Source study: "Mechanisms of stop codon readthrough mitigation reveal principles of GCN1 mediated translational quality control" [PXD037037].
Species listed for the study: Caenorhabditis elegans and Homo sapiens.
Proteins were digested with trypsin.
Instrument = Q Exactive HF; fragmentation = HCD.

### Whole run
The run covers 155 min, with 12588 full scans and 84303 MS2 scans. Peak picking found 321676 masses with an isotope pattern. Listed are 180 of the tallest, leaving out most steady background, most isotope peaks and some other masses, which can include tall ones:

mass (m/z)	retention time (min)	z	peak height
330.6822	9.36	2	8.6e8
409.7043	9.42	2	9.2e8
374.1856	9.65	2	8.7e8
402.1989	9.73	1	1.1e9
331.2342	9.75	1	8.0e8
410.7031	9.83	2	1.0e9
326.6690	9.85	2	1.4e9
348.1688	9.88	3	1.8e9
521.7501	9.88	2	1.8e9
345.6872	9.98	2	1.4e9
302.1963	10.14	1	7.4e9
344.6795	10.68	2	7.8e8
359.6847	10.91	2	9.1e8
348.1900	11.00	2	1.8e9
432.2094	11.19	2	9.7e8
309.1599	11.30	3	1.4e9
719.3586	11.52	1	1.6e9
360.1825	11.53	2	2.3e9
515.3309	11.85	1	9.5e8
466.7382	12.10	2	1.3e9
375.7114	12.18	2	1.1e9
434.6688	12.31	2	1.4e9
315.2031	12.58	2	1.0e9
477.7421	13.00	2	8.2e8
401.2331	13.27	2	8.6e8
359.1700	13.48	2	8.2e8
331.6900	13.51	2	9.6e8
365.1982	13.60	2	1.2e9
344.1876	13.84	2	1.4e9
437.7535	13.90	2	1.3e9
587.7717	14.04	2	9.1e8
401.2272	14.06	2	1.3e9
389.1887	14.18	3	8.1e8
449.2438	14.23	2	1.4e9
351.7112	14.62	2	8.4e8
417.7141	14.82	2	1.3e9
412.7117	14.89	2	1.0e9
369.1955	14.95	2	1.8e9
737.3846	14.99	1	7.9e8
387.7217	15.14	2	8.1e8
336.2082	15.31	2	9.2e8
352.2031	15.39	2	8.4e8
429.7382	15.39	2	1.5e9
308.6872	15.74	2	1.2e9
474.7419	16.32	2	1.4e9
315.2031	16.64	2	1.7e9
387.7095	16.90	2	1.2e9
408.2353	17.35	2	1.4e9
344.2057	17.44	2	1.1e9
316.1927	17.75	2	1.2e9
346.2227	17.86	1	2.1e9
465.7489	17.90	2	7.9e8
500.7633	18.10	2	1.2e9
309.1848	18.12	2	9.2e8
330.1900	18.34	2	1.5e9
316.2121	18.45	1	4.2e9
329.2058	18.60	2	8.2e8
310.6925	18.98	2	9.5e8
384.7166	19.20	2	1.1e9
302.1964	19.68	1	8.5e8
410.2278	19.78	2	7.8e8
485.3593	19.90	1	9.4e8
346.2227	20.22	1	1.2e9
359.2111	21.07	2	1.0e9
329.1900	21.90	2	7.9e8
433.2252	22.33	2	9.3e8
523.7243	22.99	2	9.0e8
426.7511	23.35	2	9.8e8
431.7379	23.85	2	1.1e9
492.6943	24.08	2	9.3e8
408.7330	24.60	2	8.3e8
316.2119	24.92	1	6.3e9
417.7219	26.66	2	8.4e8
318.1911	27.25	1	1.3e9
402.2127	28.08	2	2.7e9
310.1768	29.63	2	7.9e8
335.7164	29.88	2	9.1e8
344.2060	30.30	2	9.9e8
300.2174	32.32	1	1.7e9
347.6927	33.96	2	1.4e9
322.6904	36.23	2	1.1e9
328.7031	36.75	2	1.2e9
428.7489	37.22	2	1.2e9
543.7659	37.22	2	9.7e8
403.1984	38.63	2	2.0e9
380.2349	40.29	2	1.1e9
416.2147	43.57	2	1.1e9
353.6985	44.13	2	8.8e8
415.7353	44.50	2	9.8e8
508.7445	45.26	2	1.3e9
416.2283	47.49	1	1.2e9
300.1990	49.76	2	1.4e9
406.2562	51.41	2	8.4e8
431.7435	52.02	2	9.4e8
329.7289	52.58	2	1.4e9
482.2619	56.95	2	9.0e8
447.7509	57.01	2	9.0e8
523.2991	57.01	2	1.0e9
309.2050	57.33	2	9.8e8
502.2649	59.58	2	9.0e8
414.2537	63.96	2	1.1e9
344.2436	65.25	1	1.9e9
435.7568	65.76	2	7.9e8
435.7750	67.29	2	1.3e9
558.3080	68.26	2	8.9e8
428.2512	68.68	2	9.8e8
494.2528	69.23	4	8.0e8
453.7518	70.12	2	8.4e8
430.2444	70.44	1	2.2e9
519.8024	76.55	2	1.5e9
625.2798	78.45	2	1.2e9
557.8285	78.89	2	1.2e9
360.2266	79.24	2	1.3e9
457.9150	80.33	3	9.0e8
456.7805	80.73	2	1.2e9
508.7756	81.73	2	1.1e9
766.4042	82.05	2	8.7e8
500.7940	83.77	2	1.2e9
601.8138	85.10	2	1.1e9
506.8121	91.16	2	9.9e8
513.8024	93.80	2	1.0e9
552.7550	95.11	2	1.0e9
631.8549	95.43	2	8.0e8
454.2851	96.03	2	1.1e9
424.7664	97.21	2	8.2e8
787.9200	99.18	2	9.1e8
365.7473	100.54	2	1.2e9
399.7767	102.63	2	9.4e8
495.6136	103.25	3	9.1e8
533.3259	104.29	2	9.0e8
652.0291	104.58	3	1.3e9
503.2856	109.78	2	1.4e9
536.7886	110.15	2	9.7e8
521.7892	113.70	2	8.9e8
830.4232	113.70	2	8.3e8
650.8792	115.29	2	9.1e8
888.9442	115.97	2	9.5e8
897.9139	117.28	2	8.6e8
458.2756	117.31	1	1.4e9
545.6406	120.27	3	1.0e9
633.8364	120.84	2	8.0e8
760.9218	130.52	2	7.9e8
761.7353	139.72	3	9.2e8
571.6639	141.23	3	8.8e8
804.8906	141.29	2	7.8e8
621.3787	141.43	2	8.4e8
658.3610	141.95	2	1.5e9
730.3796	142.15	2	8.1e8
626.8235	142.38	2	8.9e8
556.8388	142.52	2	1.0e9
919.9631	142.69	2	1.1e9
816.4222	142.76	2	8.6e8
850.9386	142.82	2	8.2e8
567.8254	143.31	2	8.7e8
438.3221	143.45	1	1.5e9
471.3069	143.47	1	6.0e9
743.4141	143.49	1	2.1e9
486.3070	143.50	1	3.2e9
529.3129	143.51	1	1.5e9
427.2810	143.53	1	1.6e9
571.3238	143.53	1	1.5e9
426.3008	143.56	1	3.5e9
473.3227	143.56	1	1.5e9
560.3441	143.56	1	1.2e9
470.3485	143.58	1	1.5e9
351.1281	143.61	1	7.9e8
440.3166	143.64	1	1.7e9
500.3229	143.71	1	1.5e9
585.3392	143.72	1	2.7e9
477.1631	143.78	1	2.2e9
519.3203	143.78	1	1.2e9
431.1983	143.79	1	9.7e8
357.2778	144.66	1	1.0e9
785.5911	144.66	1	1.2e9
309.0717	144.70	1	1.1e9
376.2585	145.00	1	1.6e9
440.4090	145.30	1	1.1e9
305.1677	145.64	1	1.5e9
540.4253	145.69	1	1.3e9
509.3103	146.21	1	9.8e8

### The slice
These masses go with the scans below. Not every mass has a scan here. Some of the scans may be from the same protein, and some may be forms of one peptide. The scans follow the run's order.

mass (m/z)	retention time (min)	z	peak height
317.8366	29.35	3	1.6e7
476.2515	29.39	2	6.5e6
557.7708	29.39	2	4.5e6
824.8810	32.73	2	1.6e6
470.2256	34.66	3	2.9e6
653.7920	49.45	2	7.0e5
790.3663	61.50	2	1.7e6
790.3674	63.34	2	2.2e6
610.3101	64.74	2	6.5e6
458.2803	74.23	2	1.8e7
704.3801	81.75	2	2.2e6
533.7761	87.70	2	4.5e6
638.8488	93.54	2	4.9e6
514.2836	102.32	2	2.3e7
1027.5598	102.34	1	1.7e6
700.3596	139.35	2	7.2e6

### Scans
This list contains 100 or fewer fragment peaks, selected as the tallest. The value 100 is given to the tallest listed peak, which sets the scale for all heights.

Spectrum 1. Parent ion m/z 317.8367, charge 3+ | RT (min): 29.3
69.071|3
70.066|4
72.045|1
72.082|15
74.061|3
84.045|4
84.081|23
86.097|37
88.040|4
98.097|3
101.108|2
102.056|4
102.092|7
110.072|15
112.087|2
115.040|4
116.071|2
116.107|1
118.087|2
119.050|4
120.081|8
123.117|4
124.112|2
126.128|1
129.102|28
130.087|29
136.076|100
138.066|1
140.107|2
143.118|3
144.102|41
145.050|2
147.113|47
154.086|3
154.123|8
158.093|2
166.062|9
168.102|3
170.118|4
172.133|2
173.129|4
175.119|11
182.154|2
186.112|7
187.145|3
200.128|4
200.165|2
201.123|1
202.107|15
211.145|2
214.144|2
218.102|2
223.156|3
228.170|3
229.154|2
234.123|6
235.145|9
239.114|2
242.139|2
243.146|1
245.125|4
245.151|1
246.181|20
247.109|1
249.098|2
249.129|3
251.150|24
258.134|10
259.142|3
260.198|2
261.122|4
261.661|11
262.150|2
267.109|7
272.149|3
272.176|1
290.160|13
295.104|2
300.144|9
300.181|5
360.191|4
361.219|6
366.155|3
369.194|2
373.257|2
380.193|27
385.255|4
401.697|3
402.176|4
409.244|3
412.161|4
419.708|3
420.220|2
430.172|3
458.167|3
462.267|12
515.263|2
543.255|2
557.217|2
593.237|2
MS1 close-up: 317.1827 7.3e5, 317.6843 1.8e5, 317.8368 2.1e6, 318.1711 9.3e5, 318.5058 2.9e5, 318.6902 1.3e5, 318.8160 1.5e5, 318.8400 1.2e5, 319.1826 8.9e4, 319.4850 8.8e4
Best hit: IHEYYVK - very strong, 98%
Marked peaks: 136.08: immonium Y | 147.11: y1 | 86.10: immonium L/I | 130.09: y1-NH3 | 129.10: y1-H2O | 380.19: b3 | 251.15: b2 | 84.08: immonium K-NH3 | 246.18: y2 | 72.08: immonium V | 110.07: immonium H | 267.11: internal HE | 102.06: immonium E | 412.16: internal HEY-H2O | 84.05: immonium E-H2O | 74.06: y1²⁺ | 409.24: y3 | 223.16: a2 | 430.17: internal HEY | 228.17: y2-H2O | 419.71: y6²⁺ | 543.26: b4 | 101.11: immonium K | 229.15: y2-NH3 | 249.10: internal HE-H2O | 515.26: a4 | 593.24: internal HEYY | 239.11: internal HE-CO

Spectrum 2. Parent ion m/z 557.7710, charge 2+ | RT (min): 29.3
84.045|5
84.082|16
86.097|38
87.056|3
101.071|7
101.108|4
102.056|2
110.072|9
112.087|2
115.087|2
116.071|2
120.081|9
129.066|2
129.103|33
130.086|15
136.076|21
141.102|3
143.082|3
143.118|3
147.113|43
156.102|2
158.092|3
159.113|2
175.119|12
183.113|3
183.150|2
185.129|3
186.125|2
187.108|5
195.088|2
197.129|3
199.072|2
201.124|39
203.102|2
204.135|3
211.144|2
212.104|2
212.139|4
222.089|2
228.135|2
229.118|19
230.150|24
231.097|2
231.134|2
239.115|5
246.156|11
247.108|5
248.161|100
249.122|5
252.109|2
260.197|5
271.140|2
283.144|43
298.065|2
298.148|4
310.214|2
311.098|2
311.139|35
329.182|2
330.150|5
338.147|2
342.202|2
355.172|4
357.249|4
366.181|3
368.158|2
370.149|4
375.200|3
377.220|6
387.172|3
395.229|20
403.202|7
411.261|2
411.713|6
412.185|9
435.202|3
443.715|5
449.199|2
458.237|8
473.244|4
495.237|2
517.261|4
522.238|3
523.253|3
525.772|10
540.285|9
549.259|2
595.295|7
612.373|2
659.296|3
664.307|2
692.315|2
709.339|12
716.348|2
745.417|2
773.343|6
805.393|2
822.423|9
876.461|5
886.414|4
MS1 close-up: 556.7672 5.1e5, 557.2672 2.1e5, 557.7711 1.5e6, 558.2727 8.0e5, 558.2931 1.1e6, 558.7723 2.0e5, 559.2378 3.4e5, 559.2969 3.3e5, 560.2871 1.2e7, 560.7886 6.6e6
Best hit: DILNHM[Oxidation]EAR - very strong, 99%
Marked peaks: 201.12: a2 | 86.10: immonium L/I | 229.12: b2 | 175.12: y1 | 709.34: y6-CH4SO | 246.16: y2 | 525.77: parent-CH4SO²⁺ | 110.07: immonium H | 822.42: y7-CH4SO | 458.24: y4-CH4SO | 595.30: y5-CH4SO | 773.34: y6 | 411.71: y7-CH4SO²⁺ | 84.05: immonium E-H2O | 330.15: y5²⁺ | 443.72: y7²⁺ | 355.17: y6-CH4SO²⁺ | 886.41: y7 | 435.20: b7²⁺ | 659.30: y5 | 387.17: y6²⁺ | 158.09: y1-NH3 | 522.24: y4 | 87.06: immonium N | 375.20: y3 | 342.20: b3 | 102.06: immonium E | 112.09: immonium R-NH3 | 549.26: parent-NH3²⁺

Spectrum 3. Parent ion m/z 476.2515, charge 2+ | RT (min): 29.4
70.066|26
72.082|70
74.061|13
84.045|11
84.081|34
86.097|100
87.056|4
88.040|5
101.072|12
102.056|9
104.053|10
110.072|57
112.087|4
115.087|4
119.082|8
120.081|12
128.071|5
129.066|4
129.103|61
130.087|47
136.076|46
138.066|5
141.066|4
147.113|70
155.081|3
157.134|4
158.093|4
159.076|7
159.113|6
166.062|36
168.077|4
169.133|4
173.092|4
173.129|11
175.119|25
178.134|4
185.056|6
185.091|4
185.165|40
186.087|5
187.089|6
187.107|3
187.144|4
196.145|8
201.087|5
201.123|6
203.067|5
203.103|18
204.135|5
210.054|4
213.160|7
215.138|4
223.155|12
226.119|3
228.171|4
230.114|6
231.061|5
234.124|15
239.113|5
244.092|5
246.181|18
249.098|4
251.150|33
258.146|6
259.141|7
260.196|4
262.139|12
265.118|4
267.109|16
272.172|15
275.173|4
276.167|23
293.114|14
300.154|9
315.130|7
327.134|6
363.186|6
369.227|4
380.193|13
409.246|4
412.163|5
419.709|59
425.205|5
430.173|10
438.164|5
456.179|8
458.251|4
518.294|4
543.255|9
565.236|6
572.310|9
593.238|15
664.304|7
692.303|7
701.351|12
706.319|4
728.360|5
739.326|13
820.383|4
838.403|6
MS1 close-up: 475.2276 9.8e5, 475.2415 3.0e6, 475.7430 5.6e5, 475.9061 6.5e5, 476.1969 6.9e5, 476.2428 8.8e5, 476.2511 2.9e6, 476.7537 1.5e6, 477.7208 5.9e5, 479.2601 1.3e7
The same neutral mass as scan 1, at another charge and at about the same time. Shared peaks include that scan's b2, b3, b4, y1, y2, y3 and y6²⁺.
Best hit: IHEYYVK - very strong, 98%
Marked peaks: 86.10: immonium L/I | 72.08: immonium V | 147.11: y1 | 129.10: y1-H2O | 419.71: y6²⁺ | 110.07: immonium H | 130.09: y1-NH3 | 136.08: immonium Y | 84.08: immonium K-NH3 | 251.15: b2 | 246.18: y2 | 267.11: internal HE | 593.24: internal HEYY | 293.11: internal EY | 380.19: b3 | 223.16: a2 | 701.35: y5 | 84.05: immonium E-H2O | 430.17: internal HEY | 543.26: b4 | 572.31: y4 | 102.06: immonium E | 456.18: internal EYY | 838.40: y6 | 327.13: internal YY | 412.16: internal HEY-H2O | 438.16: internal EYY-H2O | 239.11: internal HE-CO | 706.32: b5 | 265.12: internal EY-CO | 409.25: y3 | 228.17: y2-H2O | 249.10: internal HE-H2O

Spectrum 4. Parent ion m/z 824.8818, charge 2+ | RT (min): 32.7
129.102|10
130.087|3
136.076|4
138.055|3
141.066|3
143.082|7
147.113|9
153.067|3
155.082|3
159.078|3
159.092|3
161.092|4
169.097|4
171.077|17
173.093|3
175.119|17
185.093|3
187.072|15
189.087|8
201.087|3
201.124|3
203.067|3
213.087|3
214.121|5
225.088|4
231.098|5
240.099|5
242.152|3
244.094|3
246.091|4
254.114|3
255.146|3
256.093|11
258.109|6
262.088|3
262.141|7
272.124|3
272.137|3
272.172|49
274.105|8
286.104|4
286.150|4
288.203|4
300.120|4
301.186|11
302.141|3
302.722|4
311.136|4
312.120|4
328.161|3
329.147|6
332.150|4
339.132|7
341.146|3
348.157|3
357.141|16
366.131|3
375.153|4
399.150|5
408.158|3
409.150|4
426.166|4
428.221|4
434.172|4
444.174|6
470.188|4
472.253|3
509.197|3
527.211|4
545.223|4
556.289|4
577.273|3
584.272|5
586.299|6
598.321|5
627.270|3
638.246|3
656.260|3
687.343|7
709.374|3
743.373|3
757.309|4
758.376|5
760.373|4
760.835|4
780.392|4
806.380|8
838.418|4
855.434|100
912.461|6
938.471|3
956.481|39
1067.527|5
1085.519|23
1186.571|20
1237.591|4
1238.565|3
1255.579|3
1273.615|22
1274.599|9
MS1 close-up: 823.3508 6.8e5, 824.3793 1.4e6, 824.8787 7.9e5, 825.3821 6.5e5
Best hit: ADSTSTETPATNAEPR as its M+1 isotope - very strong, 99%
Marked peaks: 855.43: y8 | 272.17: y2 | 956.48: y9 | 1085.52: y10 | 1273.62: y12 | 1186.57: y11 | 175.12: y1 | 171.08: internal ST-H2O | 357.14: b4-H2O | 187.07: b2 | 256.09: b3-H2O | 274.11: b3 | 189.09: internal ST | 687.34: y6 | 444.17: b5-H2O | 586.30: y5 | 758.38: y7 | 584.27: internal PATNAE | 1067.53: y10-H2O | 231.10: internal TE | 161.09: internal ST-CO | 375.15: b4 | 838.42: y8-NH3 | 545.22: b6-H2O | 428.22: y8²⁺ | 169.10: internal PA | 938.47: y9-H2O | 472.25: y4 | 155.08: internal AT-H2O | 173.09: internal AT | 213.09: internal TE-H2O | 255.15: y2-NH3 | 201.09: internal AE | 159.08: a2 | 203.07: internal DS

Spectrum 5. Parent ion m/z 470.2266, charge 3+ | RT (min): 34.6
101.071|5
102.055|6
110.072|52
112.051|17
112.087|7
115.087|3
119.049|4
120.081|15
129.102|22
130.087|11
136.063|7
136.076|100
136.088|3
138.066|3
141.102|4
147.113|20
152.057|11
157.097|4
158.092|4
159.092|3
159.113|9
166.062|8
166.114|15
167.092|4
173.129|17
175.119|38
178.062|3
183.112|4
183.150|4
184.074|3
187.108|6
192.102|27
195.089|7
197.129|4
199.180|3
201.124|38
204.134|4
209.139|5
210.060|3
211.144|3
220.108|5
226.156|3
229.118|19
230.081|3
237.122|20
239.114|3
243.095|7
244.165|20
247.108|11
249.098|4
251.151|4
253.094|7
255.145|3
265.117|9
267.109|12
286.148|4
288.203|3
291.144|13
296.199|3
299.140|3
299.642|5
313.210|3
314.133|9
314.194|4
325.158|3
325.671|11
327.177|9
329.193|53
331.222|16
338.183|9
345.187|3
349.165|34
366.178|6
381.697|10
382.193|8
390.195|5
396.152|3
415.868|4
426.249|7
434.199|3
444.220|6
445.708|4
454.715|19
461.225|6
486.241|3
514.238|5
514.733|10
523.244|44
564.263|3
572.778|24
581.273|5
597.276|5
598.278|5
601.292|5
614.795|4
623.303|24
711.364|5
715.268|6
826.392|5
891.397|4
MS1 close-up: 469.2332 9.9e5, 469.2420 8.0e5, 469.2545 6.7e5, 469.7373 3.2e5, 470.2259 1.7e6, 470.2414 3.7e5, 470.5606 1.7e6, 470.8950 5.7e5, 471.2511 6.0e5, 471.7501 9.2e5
Best hit: YTVHEEFGDRR - very strong, 99%
Marked peaks: 136.08: immonium Y | 110.07: immonium H | 523.24: y8²⁺ | 175.12: y1 | 201.12: internal TV | 349.17: y8³⁺ | 623.30: y10²⁺ | 572.78: y9²⁺ | 237.12: a2 | 454.72: y7²⁺ | 173.13: internal TV-CO | 331.22: y2 | 166.11: y2²⁺ | 120.08: immonium F | 267.11: internal HE | 247.11: b2-H2O | 325.67: y5²⁺ | 514.73: y8-NH3²⁺ | 338.18: internal TVH | 265.12: b2 | 112.09: immonium R-NH3 | 366.18: internal VHE | 102.06: immonium E | 514.24: y8-H2O²⁺ | 390.20: y6²⁺ | 415.87: y10³⁺ | 183.11: internal TV-H2O | 314.19: y2-NH3 | 158.09: y1-NH3 | 614.80: y10-NH3²⁺ | 445.71: y7-H2O²⁺ | 249.10: internal HE-H2O | 891.40: y7-NH3 | 313.21: y2-H2O | 239.11: internal HE-CO | 396.15: internal HEE | 486.24: y4-NH3 | 564.26: y9-NH3²⁺

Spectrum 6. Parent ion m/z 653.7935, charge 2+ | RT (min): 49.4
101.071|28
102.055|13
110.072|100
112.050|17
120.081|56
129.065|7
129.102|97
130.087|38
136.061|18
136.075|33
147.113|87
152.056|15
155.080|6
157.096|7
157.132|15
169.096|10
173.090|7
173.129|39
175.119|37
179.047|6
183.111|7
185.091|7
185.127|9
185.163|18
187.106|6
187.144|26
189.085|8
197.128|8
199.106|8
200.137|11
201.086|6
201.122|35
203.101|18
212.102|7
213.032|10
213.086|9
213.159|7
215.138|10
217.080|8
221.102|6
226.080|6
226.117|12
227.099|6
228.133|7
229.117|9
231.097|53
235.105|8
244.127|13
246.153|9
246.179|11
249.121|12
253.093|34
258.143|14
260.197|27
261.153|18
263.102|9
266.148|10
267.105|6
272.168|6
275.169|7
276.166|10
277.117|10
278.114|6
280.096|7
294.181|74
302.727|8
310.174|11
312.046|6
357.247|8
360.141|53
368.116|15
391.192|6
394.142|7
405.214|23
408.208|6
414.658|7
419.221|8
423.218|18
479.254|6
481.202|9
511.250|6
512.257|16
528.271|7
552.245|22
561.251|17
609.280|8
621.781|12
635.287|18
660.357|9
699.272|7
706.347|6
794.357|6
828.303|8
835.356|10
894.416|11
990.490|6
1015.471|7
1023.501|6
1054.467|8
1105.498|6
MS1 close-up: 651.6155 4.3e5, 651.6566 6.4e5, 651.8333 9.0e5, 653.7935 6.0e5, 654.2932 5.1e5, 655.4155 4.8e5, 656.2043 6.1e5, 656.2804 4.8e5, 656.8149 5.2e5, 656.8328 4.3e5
Best hit: HDDLAM[Oxidation]EAFNK - very strong, 99%
Marked peaks: 110.07: immonium H | 129.10: y1-H2O | 147.11: y1 | 120.08: immonium F | 130.09: y1-NH3 | 253.09: b2 | 552.25: b5 | 261.15: y2 | 368.12: b3 | 244.13: y2-NH3 | 102.06: immonium E | 621.78: parent-CH4SO²⁺ | 481.20: b4 | 828.30: b7 | 1054.47: y9 | 699.27: b6 | 414.66: b7²⁺ | 391.19: y3-NH3 | 479.25: y4 | 1105.50: y10-CH4SO

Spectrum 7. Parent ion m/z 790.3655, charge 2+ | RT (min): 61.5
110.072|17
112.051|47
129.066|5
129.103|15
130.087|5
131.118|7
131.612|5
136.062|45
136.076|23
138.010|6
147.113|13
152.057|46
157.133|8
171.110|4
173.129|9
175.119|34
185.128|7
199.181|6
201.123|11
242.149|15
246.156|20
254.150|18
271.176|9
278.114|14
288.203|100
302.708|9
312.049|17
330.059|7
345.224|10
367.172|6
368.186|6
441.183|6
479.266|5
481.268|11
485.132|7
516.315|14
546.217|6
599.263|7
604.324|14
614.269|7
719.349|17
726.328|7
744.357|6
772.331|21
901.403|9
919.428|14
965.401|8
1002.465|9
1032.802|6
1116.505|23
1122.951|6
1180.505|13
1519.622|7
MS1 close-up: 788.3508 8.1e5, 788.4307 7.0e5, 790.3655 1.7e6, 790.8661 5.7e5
Best hit: GTLQNM[Oxidation]EADMQVAR - very strong, 99%
Marked peaks: 175.12: y1 | 1116.51: y10-CH4SO | 772.33: b7-H2O | 246.16: y2 | 254.15: b3-H2O | 719.35: y6 | 919.43: y8 | 604.32: y5 | 1180.51: y10 | 345.22: y3 | 1002.47: y9-CH4SO

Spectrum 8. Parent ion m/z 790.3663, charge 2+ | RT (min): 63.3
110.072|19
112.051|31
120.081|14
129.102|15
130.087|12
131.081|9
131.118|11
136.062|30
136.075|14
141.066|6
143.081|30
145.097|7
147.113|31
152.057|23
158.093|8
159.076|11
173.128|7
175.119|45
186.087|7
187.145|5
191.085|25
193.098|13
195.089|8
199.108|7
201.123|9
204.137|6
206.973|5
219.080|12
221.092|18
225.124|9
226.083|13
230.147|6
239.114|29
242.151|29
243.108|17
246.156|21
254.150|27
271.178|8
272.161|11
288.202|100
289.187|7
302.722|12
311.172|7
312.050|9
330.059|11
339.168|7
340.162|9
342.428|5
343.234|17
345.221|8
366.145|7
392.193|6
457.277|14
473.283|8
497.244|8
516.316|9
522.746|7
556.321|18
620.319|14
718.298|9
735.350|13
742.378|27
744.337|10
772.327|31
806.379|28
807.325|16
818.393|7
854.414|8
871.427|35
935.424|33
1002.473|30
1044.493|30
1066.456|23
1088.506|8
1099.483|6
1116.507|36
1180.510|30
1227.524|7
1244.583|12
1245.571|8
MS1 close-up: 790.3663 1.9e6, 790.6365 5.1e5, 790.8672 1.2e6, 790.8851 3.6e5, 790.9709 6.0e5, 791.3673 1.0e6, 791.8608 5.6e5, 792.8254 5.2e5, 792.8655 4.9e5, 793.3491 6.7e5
The same precursor as scan 7, but 2 min later. A modification may sit on another residue here, which would move the fragments between the two sites. Recurring here: scan 7's y1, y2, y3 and y10.
Best hit: GTLQNMEADM[Oxidation]QVAR - very strong, 99%
Marked peaks: 175.12: y1 | 1116.51: y10-CH4SO | 871.43: y8-CH4SO | 935.42: y8 | 1002.47: y9-CH4SO | 1180.51: y10 | 806.38: y7 | 254.15: b3-H2O | 1066.46: y9 | 246.16: y2 | 556.32: y5-CH4SO | 620.32: y5 | 735.35: y6 | 159.08: b2 | 272.16: b3 | 131.08: a2 | 473.28: y4 | 345.22: y3 | 158.09: y1-NH3 | 141.07: b2-H2O

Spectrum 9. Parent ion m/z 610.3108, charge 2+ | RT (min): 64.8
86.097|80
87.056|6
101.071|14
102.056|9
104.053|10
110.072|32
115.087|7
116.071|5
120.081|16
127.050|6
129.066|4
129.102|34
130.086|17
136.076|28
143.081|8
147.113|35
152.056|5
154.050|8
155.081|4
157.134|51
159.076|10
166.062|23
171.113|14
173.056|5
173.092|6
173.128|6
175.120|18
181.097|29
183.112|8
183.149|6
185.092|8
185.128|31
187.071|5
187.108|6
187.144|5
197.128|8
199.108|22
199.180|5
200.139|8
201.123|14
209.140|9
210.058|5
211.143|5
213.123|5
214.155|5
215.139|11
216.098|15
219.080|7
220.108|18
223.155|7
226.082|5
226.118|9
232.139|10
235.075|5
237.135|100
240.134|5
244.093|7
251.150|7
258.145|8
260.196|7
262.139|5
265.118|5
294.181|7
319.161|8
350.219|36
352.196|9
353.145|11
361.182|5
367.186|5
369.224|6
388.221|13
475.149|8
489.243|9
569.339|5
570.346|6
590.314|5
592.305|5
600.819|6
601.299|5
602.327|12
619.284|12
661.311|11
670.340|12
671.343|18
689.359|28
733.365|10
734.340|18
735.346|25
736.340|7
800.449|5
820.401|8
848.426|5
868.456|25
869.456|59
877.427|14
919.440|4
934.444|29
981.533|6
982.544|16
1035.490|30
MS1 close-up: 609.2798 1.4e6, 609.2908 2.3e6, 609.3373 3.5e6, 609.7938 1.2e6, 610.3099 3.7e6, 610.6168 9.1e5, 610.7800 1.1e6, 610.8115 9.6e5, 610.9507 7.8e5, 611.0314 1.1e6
Best hit: ALTGGMSLQEGR - very strong, 99%
Marked peaks: 86.10: immonium L/I | 157.13: a2 | 185.13: b2 | 1035.49: y10 | 934.44: y9 | 689.36: y6 | 671.34: y6-H2O | 175.12: y1 | 216.10: internal TGG | 101.07: immonium Q | 877.43: y8 | 602.33: y5 | 104.05: immonium M | 232.14: y2 | 489.24: y4 | 102.06: immonium E | 820.40: y7 | 601.30: parent-H2O²⁺ | 361.18: y3

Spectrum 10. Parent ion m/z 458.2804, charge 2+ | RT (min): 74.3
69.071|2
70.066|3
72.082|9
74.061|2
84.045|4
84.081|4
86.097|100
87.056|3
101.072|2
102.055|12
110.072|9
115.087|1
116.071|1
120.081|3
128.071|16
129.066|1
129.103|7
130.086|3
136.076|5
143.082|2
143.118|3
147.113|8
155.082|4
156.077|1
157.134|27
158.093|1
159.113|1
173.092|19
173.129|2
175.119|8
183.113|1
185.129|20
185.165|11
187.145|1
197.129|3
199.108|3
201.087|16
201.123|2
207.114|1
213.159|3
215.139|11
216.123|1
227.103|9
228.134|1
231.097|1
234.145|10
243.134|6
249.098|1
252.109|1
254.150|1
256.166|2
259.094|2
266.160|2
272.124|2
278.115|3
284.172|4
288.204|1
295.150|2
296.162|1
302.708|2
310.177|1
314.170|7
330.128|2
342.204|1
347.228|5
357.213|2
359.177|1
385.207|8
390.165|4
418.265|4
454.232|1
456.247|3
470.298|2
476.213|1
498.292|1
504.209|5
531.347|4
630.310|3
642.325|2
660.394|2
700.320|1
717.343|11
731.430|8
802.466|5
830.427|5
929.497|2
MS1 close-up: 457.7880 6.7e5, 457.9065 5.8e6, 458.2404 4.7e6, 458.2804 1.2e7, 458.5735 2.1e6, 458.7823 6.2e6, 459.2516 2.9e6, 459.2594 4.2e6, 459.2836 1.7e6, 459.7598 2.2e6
Best hit: LAAELALSK - very strong, 99%
Marked peaks: 86.10: immonium L/I | 157.13: a2 | 185.13: b2 | 102.06: immonium E | 215.14: internal EL-CO | 234.15: y2 | 731.43: y7 | 385.21: b4 | 147.11: y1 | 129.10: y1-H2O | 314.17: internal AEL | 243.13: internal EL | 347.23: y3 | 802.47: y8 | 84.08: immonium K-NH3 | 418.27: y4 | 531.35: y5 | 84.05: immonium E-H2O | 130.09: y1-NH3 | 272.12: internal AAE | 201.12: y4-NH3²⁺ | 143.08: internal AA | 256.17: b3 | 660.39: y6 | 470.30: a5 | 357.21: y7-H2O²⁺ | 115.09: internal AA-CO | 498.29: b5 | 296.16: internal AEL-H2O
Apparently also in the isolation window: AEEIVISGNFHR, charge 3, m/z 457.91; its peaks: 175.12: y1 | 201.09: b2 | 330.13: b3 | 630.31: y5 | 717.34: y6 | 830.43: y7 | 929.50: y8

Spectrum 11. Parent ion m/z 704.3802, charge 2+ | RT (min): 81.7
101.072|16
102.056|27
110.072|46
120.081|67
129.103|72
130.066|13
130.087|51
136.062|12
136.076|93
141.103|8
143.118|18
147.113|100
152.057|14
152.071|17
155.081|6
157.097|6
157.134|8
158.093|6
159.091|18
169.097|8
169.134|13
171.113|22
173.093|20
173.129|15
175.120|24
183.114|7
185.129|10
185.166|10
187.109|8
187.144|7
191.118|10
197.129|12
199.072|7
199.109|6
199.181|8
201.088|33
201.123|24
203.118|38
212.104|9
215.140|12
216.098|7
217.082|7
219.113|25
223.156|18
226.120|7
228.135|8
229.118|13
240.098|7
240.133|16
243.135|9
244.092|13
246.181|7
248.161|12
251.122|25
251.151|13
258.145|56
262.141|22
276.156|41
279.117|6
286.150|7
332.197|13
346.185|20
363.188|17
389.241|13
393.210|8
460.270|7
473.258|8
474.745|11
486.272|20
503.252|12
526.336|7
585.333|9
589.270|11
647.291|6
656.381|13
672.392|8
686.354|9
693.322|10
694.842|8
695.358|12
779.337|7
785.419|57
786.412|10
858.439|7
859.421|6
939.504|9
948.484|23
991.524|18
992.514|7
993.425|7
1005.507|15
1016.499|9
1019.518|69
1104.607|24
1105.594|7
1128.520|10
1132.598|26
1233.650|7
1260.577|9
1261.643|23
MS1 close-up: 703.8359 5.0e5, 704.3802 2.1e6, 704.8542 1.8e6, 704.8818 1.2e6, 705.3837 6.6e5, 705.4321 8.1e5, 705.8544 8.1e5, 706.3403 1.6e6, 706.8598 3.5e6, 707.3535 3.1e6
Best hit: RTLDVAEYAIEK - very strong, 99%
Marked peaks: 147.11: y1 | 136.08: immonium Y | 129.10: y1-H2O | 1019.52: b9 | 785.42: b7 | 258.15: y2-H2O | 130.09: y1-NH3 | 276.16: y2 | 102.06: immonium E | 1132.60: b10 | 1104.61: a10 | 948.48: b8 | 1261.64: b11 | 486.27: b4 | 991.52: a9 | 656.38: b6 | 389.24: y3 | 474.75: b8²⁺ | 585.33: b5 | 393.21: b7²⁺ | 460.27: y4 | 1233.65: y11-H2O

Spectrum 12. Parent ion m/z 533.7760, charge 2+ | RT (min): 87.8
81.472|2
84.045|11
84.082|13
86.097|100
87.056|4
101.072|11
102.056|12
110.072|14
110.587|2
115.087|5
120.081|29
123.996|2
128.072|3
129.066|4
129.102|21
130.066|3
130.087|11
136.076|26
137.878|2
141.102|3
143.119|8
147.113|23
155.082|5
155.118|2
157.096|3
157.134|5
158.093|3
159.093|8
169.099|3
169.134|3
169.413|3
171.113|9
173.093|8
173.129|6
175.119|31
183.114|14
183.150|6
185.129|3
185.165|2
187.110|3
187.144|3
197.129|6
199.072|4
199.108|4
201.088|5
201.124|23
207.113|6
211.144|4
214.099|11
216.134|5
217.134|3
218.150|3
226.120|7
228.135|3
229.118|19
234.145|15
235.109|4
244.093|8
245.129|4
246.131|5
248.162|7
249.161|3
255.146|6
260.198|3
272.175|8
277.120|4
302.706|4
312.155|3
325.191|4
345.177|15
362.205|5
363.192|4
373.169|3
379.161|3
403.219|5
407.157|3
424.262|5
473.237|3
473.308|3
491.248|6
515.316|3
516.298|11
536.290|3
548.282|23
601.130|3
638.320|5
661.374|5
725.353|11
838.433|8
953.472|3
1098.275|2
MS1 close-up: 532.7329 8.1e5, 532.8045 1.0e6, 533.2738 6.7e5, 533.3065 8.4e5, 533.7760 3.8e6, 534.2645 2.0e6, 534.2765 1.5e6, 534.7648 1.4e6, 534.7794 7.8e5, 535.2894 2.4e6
Best hit: LDLSFENTK - very strong, 99%
Marked peaks: 86.10: immonium L/I | 120.08: immonium F | 201.12: a2 | 147.11: y1 | 129.10: y1-H2O | 229.12: b2 | 345.18: y3-NH3 | 84.08: immonium K-NH3 | 102.06: immonium E | 84.05: immonium E-H2O | 130.09: y1-NH3 | 725.35: y6 | 838.43: y7 | 248.16: y2 | 491.25: y4 | 638.32: y5 | 246.13: y4²⁺ | 362.21: y3 | 87.06: immonium N | 473.24: y4-H2O | 953.47: y8
Apparently also in the isolation window: AGDYIPFER, charge 2, m/z 534.26; its peaks: 129.07: b2 | 175.12: y1 | 244.09: b3 | 407.16: b4 | 548.28: y4 | 661.37: y5

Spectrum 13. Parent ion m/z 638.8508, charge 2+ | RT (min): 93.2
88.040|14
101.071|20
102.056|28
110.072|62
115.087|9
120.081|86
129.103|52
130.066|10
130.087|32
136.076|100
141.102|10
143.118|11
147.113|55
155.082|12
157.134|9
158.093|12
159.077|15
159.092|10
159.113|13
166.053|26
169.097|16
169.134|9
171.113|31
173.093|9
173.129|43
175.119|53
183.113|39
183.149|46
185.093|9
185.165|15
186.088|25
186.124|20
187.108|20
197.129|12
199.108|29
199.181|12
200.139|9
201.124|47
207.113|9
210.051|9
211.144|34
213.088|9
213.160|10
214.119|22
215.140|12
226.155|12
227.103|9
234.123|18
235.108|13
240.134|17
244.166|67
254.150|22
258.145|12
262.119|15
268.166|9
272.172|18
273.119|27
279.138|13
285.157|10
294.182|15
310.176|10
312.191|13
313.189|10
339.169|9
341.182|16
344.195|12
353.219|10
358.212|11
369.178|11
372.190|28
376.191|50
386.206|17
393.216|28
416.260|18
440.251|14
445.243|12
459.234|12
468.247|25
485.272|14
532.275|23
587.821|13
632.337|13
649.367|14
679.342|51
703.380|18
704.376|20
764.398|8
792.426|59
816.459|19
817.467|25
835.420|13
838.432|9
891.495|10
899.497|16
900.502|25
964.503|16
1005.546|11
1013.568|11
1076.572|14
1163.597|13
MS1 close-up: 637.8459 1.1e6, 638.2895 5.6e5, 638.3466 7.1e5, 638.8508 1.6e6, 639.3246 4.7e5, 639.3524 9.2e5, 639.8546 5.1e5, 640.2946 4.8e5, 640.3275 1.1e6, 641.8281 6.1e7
Best hit: ISANVIFSSNPK - very strong, 99%
Marked peaks: 120.08: immonium F | 244.17: y2 | 792.43: y7 | 147.11: y1 | 129.10: y1-H2O | 679.34: y6 | 201.12: b2 | 173.13: a2 | 183.11: b2-H2O | 130.09: y1-NH3 | 372.19: internal SANV | 273.12: internal SAN | 468.25: b5-NH3 | 532.28: y5 | 254.15: b3-H2O | 386.21: b4 | 341.18: y3-NH3 | 485.27: b5 | 1076.57: y10 | 1163.60: y11 | 226.16: y2-H2O | 445.24: y4 | 358.21: y3 | 1005.55: y9 | 369.18: b4-NH3 | 891.50: y8 | 285.16: internal ANV
Apparently also in the isolation window: TPIM[Oxidation]LATDVAAR, charge 2, m/z 637.84; its peaks: 175.12: y1 | 199.11: b2 | 312.19: b3 | 416.26: y4 | 632.34: y6 | 816.46: y8

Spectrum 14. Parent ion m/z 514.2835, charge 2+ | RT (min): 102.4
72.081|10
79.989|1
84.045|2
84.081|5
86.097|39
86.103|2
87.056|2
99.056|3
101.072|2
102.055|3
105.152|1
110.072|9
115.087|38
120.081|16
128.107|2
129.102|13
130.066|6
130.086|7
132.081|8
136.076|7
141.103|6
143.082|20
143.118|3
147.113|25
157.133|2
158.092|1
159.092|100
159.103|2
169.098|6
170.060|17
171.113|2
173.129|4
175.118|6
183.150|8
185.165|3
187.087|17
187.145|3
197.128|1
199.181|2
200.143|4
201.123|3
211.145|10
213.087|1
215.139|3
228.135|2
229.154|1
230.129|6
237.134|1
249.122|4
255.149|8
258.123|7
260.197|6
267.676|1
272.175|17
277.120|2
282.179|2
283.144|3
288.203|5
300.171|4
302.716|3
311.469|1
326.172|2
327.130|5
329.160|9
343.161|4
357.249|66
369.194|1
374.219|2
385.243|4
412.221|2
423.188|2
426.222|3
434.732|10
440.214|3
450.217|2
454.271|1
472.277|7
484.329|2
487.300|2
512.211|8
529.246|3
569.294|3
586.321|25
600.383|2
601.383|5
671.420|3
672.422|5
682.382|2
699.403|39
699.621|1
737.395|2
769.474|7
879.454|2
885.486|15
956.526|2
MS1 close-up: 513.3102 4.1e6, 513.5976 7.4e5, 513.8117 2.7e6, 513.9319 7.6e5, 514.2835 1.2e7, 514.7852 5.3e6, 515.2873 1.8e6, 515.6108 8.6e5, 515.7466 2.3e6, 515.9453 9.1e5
Best hit: AAWLNDPLK - very strong, 99%
Marked peaks: 159.09: immonium W | 357.25: y3 | 86.10: immonium L/I | 699.40: y6 | 115.09: a2 | 147.11: y1 | 586.32: y5 | 143.08: b2 | 272.18: internal WL-CO | 885.49: y7 | 129.10: y1-H2O | 211.15: internal PL | 434.73: y7-NH3²⁺ | 329.16: b3 | 183.15: internal PL-CO | 258.12: internal AW | 472.28: y4 | 130.09: y1-NH3 | 260.20: y2 | 230.13: internal AW-CO | 84.08: immonium K-NH3 | 327.13: internal NDP | 300.17: internal WL | 343.16: internal LND | 569.29: y5-NH3 | 440.21: internal LNDP | 87.06: immonium N | 228.14: internal LN | 326.17: internal DPL | 956.53: y8 | 682.38: y6-NH3 | 454.27: y4-H2O | 213.09: internal DP

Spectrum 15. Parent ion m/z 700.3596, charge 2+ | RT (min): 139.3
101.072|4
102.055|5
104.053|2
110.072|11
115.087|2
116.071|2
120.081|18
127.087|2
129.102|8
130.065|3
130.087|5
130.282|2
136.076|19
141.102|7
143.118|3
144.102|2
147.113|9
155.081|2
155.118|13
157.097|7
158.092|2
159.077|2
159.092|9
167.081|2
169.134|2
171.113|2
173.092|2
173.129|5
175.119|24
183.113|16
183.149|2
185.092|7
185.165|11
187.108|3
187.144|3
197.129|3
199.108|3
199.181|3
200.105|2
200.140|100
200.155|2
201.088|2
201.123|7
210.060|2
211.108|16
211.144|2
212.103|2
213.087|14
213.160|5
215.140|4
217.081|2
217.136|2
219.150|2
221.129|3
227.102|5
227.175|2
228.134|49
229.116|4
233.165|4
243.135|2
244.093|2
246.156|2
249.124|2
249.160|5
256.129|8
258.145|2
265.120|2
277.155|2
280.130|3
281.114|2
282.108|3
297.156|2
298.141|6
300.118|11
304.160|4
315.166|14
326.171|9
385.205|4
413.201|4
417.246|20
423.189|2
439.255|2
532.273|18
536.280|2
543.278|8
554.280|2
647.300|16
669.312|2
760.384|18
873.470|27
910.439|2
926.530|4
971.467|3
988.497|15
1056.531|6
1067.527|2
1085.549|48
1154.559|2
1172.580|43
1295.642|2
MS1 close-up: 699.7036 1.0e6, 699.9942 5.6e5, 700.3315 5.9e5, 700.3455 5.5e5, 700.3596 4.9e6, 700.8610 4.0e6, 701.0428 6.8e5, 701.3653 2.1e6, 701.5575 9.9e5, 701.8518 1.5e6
Best hit: NISPDLLDDLER - very strong, 99%
Marked peaks: 200.14: a2 | 228.13: b2 | 1085.55: y9 | 1172.58: y10 | 873.47: y7 | 175.12: y1 | 417.25: y3 | 760.38: y6 | 532.27: y4 | 647.30: y5 | 183.11: internal IS-H2O | 211.11: b2-NH3 | 988.50: y8 | 315.17: b3 | 213.09: internal PD | 300.12: internal SPD | 326.17: internal PDL | 543.28: y9²⁺ | 157.10: internal SP-CO | 201.12: internal IS | 185.09: internal SP | 298.14: b3-NH3 | 102.06: immonium E | 173.13: internal IS-CO | 304.16: y2 | 413.20: internal ISPD | 215.14: internal LE-CO | 971.47: y8-NH3 | 199.18: internal LL-CO | 282.11: internal SPD-H2O | 554.28: internal PDLLD | 227.18: internal LL | 297.16: b3-H2O | 439.26: internal PDLL | 158.09: y1-NH3 | 243.14: internal LE | 669.31: internal PDLLDD | 167.08: internal SP-H2O

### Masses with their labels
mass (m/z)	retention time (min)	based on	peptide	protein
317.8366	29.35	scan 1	IHEYYVK	arrd-25 (or a close relative)
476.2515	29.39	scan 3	IHEYYVK	arrd-25 (or a close relative)
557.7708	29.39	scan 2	DILNHM[Oxidation]EAR	arrd-25
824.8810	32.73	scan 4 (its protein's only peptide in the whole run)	ADSTSTETPATNAEPR as its M+1 isotope	tftc-3 (rests on one peptide)
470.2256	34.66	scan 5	YTVHEEFGDRR	prdh-1
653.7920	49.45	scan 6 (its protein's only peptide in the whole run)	HDDLAM[Oxidation]EAFNK	tftc-3 (rests on one peptide)
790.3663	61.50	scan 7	GTLQNM[Oxidation]EADMQVAR	prdh-1
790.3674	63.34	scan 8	GTLQNMEADM[Oxidation]QVAR	prdh-1
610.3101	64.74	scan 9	ALTGGMSLQEGR	prdh-1
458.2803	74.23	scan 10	LAAELALSK	arrd-25
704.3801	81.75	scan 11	RTLDVAEYAIEK	prdh-1
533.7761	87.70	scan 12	LDLSFENTK	prdh-1
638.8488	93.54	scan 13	ISANVIFSSNPK	rsd-2
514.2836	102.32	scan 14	AAWLNDPLK	arrd-25
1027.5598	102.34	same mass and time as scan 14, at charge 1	AAWLNDPLK	arrd-25
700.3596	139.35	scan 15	NISPDLLDDLER	rsd-2

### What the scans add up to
- Scans 1, 2, 3, 10 and 14: 4 peptides of Arrestin C-terminal-like domain-containing protein (arrd-25, Q17624). These scans cover residues 54-62, 138-144, 180-188 and 210-218 of its 584 residues. 1 of the peptides could also come from a close relative.
- Scans 4 and 6: 2 peptides of TPR_REGION domain-containing protein (tftc-3, Q95PV7). These scans cover residues 229-244 and 600-610 of its 1037 residues.
- Scans 5, 7, 8, 9, 11 and 12: 5 peptides of Proline dehydrogenase 1, mitochondrial (prdh-1, O45228). These scans cover residues 57-65, 195-205, 275-286, 373-384 and 429-442 of its 616 residues.
- Scans 13 and 15: 2 peptides of RSD-2 domain-containing protein (rsd-2, Q9XUE3). These scans cover residues 547-558 and 1290-1301 of its 1319 residues.